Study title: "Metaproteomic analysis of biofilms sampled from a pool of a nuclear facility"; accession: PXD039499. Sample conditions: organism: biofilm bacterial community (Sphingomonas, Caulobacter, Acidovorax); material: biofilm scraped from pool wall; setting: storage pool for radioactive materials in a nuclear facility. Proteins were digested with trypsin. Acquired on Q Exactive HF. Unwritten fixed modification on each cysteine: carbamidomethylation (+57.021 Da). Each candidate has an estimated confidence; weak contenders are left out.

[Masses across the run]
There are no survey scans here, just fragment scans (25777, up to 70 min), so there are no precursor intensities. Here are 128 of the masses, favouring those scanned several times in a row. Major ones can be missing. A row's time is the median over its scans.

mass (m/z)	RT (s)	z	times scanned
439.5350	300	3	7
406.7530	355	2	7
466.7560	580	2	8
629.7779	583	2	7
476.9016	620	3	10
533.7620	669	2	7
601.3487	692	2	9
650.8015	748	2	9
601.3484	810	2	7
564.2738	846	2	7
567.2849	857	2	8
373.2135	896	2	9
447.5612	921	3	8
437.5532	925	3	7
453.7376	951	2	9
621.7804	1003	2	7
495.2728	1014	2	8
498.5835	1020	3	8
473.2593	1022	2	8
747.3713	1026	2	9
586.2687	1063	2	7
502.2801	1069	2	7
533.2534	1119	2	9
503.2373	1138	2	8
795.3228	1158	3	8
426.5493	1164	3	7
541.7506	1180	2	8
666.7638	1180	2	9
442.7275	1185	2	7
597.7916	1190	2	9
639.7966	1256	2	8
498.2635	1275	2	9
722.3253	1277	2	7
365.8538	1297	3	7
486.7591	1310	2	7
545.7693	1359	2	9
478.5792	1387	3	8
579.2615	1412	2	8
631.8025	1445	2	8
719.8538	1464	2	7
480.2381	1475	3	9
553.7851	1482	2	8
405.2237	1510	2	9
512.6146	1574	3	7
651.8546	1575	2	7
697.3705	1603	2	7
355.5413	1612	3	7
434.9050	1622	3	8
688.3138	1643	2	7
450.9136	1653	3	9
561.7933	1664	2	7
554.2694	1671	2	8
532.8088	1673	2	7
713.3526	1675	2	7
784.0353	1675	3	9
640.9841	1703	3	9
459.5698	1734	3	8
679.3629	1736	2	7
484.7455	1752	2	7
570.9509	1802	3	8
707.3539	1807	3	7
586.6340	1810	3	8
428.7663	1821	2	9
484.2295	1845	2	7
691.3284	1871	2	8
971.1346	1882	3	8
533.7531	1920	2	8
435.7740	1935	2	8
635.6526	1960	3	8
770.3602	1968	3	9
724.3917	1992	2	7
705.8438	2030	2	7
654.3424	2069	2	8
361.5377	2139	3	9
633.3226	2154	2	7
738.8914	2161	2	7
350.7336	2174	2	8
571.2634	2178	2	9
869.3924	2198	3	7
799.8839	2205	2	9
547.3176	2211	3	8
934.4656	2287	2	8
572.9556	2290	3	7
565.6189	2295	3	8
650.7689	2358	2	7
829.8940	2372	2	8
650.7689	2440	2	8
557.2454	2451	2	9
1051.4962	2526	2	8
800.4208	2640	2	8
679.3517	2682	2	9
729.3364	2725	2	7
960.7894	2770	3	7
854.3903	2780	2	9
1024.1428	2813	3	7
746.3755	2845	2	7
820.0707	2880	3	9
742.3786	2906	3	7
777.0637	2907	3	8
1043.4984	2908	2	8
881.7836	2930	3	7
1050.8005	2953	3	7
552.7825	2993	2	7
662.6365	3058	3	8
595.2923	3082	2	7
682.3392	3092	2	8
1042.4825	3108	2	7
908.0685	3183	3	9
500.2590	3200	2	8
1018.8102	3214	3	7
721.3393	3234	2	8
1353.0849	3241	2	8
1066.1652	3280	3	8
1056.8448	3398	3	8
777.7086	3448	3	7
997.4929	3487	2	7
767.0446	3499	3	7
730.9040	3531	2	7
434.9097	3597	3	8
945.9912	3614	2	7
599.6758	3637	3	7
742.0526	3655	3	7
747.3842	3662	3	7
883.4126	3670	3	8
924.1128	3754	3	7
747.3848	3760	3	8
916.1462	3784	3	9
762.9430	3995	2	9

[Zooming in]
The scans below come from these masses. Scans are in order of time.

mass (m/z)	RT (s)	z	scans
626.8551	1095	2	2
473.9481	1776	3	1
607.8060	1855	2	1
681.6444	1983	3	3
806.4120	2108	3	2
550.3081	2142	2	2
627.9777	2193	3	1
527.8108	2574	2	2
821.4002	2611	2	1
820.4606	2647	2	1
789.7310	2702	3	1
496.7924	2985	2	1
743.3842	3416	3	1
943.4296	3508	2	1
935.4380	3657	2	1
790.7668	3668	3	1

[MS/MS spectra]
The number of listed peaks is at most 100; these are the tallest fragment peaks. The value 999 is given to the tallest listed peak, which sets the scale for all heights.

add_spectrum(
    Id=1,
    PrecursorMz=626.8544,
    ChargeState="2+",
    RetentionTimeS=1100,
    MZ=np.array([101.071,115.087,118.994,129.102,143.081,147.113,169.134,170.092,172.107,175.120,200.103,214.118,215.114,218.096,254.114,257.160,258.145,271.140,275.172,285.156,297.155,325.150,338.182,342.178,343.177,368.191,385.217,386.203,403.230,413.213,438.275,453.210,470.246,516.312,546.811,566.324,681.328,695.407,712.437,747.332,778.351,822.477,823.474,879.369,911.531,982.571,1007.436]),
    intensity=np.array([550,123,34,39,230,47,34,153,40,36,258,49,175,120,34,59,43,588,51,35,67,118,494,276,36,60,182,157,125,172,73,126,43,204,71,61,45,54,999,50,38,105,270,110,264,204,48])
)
Candidates, best first: {"AAQAAQPVLQQK": "99%"}
Assigned peaks:
immonium Q: 101.071
a2: 115.087
y1-H2O: 129.102
b2: 143.081
y1: 147.113
internal-AQ-CO: 172.107
internal-AQ: 200.103
b3-NH3: 254.114
y2-H2O: 257.160
y2-NH3: 258.145
b3: 271.140
y2: 275.172
internal-AQP: 297.155
b4-NH3: 325.150
b4: 342.178
internal-AAQP: 368.191
y3-H2O: 385.217
y3-NH3: 386.203
y3: 403.230
b5: 413.213
y4: 516.312
y6-NH3: 695.407
y6: 712.437
y7-NH3: 823.474
y8: 911.531
y9: 982.571

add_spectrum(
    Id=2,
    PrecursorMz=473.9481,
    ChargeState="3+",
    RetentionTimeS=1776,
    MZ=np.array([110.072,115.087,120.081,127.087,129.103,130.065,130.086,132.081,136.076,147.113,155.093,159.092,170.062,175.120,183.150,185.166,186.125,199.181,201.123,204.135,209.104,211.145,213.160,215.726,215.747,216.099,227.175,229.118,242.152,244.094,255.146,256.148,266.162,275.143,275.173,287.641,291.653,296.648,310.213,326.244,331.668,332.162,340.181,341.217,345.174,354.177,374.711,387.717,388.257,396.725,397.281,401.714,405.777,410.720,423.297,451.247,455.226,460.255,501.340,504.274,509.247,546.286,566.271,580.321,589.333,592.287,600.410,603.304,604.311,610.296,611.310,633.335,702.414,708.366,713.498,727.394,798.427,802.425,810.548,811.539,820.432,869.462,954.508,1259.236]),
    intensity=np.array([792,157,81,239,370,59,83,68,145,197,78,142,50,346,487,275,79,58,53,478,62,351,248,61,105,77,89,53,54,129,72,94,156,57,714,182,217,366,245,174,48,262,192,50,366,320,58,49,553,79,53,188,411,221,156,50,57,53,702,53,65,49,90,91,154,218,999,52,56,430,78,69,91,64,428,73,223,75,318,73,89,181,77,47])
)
Candidates, best first: {"HKADGTPLVIIAGK": "99%"}
Assigned peaks:
immonium H: 110.072
y1-H2O: 129.103
y1-NH3: 130.086
y1: 147.113
internal-PL-CO: 183.150
internal-LV-CO: 185.166
y2-H2O: 186.125
internal-II-CO: 199.181
y2: 204.135
internal-PL: 211.145
internal-LV: 213.160
internal-II: 227.175
internal-IAG: 242.152
internal-ADG: 244.094
b2: 266.162
y3: 275.173
b6-H2O 2+: 296.648
internal-PLV: 310.213
internal-LVI: 326.244
b7-H2O 2+: 345.174
b7 2+: 354.177
y4: 388.257
internal-VIIA: 397.281
b8-H2O 2+: 401.714
y8 2+: 405.777
b8 2+: 410.720
internal-PLVI: 423.297
b9-H2O 2+: 451.247
b9 2+: 460.255
y5: 501.340
b5: 509.247
b6-H2O: 592.287
y6: 600.410
b6: 610.296
y7: 713.498
b8-H2O: 802.425
y8: 810.548
b8: 820.432

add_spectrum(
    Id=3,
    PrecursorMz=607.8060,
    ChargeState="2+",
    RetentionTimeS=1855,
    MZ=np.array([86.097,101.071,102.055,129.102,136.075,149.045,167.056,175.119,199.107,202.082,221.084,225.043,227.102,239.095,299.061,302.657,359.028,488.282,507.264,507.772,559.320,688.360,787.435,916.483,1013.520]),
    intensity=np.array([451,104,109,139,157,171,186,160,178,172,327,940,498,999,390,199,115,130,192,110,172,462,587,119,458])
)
Candidates, best first: {"SNPEVEAALER": "99%"}
Assigned peaks:
immonium L/I: 86.097
immonium E: 102.055
y1: 175.119
b2: 202.082
y4: 488.282
y9 2+: 507.264
y5: 559.320
y6: 688.360
y7: 787.435
y8: 916.483
y9: 1013.520

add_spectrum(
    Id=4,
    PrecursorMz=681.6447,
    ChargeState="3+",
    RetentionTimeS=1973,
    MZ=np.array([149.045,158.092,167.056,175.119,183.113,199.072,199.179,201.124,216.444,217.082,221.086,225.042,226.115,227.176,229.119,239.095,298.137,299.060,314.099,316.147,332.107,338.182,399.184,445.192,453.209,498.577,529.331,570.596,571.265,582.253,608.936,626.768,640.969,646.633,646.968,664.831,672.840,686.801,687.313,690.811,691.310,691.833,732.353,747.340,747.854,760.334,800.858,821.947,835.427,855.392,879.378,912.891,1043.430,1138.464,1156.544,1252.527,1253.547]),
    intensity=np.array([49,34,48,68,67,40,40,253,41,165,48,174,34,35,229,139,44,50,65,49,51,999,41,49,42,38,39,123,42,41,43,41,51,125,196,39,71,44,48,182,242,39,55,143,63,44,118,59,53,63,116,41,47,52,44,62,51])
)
Candidates, best first: not identified

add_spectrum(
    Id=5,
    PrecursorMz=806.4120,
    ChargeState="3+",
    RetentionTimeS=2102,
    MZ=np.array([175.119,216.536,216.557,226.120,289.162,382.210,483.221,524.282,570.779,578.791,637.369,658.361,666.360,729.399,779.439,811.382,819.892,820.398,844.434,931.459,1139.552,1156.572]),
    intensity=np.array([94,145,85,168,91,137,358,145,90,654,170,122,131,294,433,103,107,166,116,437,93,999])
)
Candidates, best first: {"AAPVGQAAIPAAGGEPQSDAQQINR": "90%"}
Assigned peaks:
y1: 175.119
internal-PQ: 226.120
y2: 289.162
internal-PVGQ: 382.210
internal-PAAGGE: 483.221
b6: 524.282
y10 2+: 578.791
y5: 658.361
b8: 666.360
y6: 729.399
b9: 779.439
y16-NH3 2+: 811.382
y16 2+: 819.892
y16 2+ isotope: 820.398
y7: 844.434
y8: 931.459
y10-NH3: 1139.552
y10: 1156.572

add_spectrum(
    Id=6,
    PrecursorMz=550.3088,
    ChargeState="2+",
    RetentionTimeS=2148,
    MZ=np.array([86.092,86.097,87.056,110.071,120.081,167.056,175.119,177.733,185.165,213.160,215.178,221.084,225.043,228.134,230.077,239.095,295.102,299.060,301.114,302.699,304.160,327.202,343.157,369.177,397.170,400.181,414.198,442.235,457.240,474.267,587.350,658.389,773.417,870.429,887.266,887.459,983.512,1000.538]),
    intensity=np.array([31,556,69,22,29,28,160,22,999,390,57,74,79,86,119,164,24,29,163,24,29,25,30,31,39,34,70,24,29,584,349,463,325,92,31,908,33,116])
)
Candidates, best first: {"VLNDAIGIER": "99%"}
Assigned peaks:
immonium L/I: 86.097
immonium N: 87.056
y1: 175.119
a2: 185.165
b2: 213.160
internal-LN: 228.134
internal-ND: 230.077
internal-NDA: 301.114
y2: 304.160
b3: 327.202
internal-LNDA: 414.198
b4: 442.235
y4-NH3: 457.240
y4: 474.267
y5: 587.350
y6: 658.389
y7: 773.417
y8-NH3: 870.429
y8: 887.459
y9-NH3: 983.512
y9: 1000.538

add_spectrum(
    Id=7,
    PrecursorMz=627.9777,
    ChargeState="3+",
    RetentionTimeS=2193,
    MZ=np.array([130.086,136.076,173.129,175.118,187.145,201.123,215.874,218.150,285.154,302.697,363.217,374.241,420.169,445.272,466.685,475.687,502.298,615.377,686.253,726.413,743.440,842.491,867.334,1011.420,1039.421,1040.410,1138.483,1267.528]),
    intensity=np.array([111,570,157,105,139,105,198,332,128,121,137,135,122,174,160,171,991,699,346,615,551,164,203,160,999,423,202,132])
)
Candidates, best first: {"EMDRDGYTAVQLGAGVAK picked at isotope +1": "90%"}
Assigned peaks:
y1-NH3: 130.086
immonium Y: 136.076
y2-NH3: 201.123
y2: 218.150
internal-GAGV: 285.154
y4: 374.241
y5: 445.272
b8-H2O 2+: 475.687
y6: 502.298
y7: 615.377
b6-H2O: 686.253
y8-NH3: 726.413
y8: 743.440
b7: 867.334
a9: 1011.420
b9: 1039.421
b10: 1138.483

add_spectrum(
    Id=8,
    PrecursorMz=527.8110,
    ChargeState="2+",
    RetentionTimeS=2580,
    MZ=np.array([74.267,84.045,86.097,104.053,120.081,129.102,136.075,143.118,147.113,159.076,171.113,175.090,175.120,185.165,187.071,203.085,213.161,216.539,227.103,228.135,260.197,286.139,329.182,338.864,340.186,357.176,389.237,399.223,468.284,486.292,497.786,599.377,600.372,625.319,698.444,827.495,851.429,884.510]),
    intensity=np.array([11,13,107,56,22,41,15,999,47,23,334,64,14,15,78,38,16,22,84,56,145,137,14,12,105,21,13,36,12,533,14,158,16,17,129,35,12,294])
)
Candidates, best first: {"AVGEVLPELK": "99%"}
Assigned peaks:
immonium E-H2O: 84.045
immonium L/I: 86.097
y1-H2O: 129.102
a2: 143.118
y1: 147.113
internal-GE-CO: 159.076
b2: 171.113
internal-VL-CO: 185.165
internal-GE: 187.071
internal-VL: 213.161
internal-PE: 227.103
b3: 228.135
y2: 260.197
internal-VGE: 286.139
a4: 329.182
internal-LPE: 340.186
b4: 357.176
y3: 389.237
internal-GEVL: 399.223
y4-H2O: 468.284
y4: 486.292
y5: 599.377
y6: 698.444
y7: 827.495
y8: 884.510

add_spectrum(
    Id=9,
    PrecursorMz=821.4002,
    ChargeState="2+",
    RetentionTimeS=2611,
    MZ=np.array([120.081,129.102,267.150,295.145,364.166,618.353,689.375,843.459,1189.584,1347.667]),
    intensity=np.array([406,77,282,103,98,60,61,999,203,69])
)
Candidates, best first: {"FFSASCVPGATIEQK": "90%"}
Assigned peaks:
immonium F: 120.081
y1-H2O: 129.102
a2: 267.150
b2: 295.145
b3-H2O: 364.166
y5: 618.353
y6: 689.375
y8: 843.459
y11: 1189.584
y13: 1347.667

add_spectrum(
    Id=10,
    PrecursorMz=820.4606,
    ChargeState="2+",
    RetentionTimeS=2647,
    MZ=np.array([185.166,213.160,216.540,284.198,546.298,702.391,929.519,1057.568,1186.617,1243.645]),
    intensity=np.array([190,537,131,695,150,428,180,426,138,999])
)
Candidates, best first: {"VIAIGEGANLGVTQAAR": "99%"}
Assigned peaks:
a2: 185.166
b2: 213.160
b3: 284.198
y5: 546.298
y7: 702.391
y9: 929.519
y11: 1057.568
y12: 1186.617
y13: 1243.645

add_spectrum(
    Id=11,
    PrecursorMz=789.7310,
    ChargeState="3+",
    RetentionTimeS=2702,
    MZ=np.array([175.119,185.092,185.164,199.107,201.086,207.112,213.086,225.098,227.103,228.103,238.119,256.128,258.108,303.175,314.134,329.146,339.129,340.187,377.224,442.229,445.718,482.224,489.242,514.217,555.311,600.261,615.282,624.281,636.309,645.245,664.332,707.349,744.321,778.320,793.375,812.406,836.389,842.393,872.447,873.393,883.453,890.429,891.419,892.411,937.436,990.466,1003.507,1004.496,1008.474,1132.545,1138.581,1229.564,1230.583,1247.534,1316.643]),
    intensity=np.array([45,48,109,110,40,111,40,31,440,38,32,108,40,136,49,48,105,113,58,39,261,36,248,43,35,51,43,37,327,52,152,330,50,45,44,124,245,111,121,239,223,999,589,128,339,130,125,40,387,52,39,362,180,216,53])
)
Candidates, best first: {"LVAAAEQEAPASPEIPEGTEMVK": "99%"}
Assigned peaks:
a2: 185.164
internal-PAS-H2O: 238.119
internal-PAS: 256.128
internal-SPE: 314.134
internal-AEQ: 329.146
internal-PEI: 340.187
y3: 377.224
y8 2+: 445.718
internal-PASPE: 482.224
y4-NH3: 489.242
internal-PEGTE: 514.217
b6: 555.311
y6: 664.332
y7: 793.375
b8: 812.406
y8-NH3: 873.393
b9: 883.453
y8: 890.429
y9: 1003.507
y10: 1132.545
b12: 1138.581
y12: 1316.643
Probable co-eluting peptide: AYMTSHSIPDGSIATEAFGEQR, 3+, precursor 790.03. Ions: y1 175.119, y2 303.175, y5 636.309, y6 707.349, b7 778.320, y7 836.389, y8 937.436, y9 1008.474, b12 1247.534

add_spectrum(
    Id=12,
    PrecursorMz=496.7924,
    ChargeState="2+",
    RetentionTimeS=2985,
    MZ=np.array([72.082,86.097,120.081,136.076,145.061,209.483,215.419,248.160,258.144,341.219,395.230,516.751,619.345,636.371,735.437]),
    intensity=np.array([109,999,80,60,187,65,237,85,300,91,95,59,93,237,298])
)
Candidates, best first: {"SGLVQLFTK": "99%"}
Assigned peaks:
immonium V: 72.082
immonium L/I: 86.097
immonium F: 120.081
b2: 145.061
y2: 248.160
b3: 258.144
internal-LVQ: 341.219
y3: 395.230
y5-NH3: 619.345
y5: 636.371
y6: 735.437

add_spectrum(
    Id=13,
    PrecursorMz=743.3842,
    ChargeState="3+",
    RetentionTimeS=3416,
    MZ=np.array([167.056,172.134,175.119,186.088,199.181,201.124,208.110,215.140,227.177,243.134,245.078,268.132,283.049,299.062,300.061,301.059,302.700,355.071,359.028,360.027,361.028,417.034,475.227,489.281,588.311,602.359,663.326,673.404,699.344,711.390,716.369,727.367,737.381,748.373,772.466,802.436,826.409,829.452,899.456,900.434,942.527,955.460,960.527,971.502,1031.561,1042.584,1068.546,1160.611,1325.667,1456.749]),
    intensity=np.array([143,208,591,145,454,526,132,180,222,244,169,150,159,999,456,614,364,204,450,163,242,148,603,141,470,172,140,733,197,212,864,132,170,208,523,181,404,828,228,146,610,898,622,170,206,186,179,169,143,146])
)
Candidates, best first: {"RQNQLADEIEAGMVAINTVR": "99%"}
Assigned peaks:
y1: 175.119
y4: 489.281
y5: 602.359
b12 2+: 663.326
y6: 673.404
b6: 711.390
p-H2O 3+: 737.381
y7: 772.466
b7: 826.409
y9-H2O: 942.527
b8: 955.460
y9: 960.527
y10: 1031.561
b9: 1068.546
y11: 1160.611
b12: 1325.667

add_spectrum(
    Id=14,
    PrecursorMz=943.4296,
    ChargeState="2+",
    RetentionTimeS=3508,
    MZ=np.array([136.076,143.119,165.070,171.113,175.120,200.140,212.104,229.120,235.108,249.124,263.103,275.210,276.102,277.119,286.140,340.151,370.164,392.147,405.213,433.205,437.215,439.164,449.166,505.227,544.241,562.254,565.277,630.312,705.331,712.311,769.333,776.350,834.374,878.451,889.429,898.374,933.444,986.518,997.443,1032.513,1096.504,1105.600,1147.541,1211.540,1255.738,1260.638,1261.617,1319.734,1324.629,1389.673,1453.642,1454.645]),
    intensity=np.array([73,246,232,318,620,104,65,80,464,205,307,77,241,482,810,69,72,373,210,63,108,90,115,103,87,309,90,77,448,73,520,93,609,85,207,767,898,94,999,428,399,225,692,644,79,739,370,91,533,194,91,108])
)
Candidates, best first: {"GLDFELDVVEGM(ox)QFDR": "90%"}
Assigned peaks:
a2: 143.119
b2: 171.113
y1: 175.120
internal-LD: 229.120
internal-DF-CO: 235.108
internal-FE-CO: 249.124
internal-DF: 263.103
internal-M(ox)Q: 276.102
internal-FE: 277.119
b3: 286.140
internal-DFE: 392.147
a4: 405.213
b4: 433.205
y3: 437.215
internal-LDFE: 505.227
b5-H2O: 544.241
b5: 562.254
y4: 565.277
y6-CH4SO: 705.331
y5: 712.311
y6: 769.333
y7-CH4SO: 834.374
b8: 889.429
y7: 898.374
y8-CH4SO: 933.444
y8: 997.443
y9-CH4SO: 1032.513
y9: 1096.504
y10-CH4SO: 1147.541
y10: 1211.540
y11: 1324.629
y12-CH4SO: 1389.673

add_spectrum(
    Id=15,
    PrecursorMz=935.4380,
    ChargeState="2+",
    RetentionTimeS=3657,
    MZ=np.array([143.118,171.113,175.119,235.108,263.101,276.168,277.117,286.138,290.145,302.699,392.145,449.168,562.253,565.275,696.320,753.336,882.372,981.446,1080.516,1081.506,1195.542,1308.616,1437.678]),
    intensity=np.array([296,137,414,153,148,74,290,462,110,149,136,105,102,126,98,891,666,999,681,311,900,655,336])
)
Compared with scan 14, this peptide measures about 15.98 Da lighter. The peaks in common include scan 14's b2, b3, b5, y1 and y4. Shifted by that mass: that scan's y5 to 696.320, y6 to 753.336, y7 to 882.372, y8 to 981.446, y9 to 1080.516.
Candidates, best first: {"GLDFELDVVEGMQFDR": "99%"}
Assigned peaks:
a2: 143.118
b2: 171.113
y1: 175.119
internal-DF-CO: 235.108
internal-DF: 263.101
internal-FE: 277.117
b3: 286.138
y2: 290.145
internal-DFE: 392.145
b5: 562.253
y4: 565.275
y5: 696.320
y6: 753.336
y7: 882.372
y8: 981.446
y9: 1080.516
y10: 1195.542
y11: 1308.616
y12: 1437.678

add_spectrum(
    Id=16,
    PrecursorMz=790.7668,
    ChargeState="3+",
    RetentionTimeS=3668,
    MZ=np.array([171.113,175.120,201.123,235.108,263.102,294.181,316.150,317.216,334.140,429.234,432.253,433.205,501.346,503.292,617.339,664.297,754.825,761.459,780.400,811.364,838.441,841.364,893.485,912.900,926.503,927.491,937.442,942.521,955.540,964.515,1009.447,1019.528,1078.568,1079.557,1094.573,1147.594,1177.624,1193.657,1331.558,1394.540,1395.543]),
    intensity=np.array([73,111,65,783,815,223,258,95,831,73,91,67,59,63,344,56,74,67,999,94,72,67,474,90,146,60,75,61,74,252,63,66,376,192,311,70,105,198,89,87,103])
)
Candidates, best first: {"GIGELGISGAAPAVVNAIYNATGVR": "99%"}
Assigned peaks:
b2: 171.113
y1: 175.120
internal-IS: 201.123
y4: 432.253
y5: 503.292
y6: 617.339
y7: 780.400
y8: 893.485
b11: 926.503
y20-NH3 2+: 942.521
y9: 964.515
y10: 1078.568
b13: 1094.573
y11: 1177.624
b14: 1193.657

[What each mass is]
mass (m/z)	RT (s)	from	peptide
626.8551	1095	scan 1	AAQAAQPVLQQK
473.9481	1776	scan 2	HKADGTPLVIIAGK
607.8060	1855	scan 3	SNPEVEAALER
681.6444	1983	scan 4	not assigned
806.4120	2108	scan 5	AAPVGQAAIPAAGGEPQSDAQQINR
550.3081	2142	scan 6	VLNDAIGIER
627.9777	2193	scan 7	EMDRDGYTAVQLGAGVAK picked at isotope +1
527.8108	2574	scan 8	AVGEVLPELK
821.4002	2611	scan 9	FFSASCVPGATIEQK
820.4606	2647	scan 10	VIAIGEGANLGVTQAAR
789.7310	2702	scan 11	LVAAAEQEAPASPEIPEGTEMVK
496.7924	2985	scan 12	SGLVQLFTK
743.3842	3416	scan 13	RQNQLADEIEAGMVAINTVR
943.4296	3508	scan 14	GLDFELDVVEGM(ox)QFDR
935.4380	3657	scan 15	GLDFELDVVEGMQFDR
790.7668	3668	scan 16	GIGELGISGAAPAVVNAIYNATGVR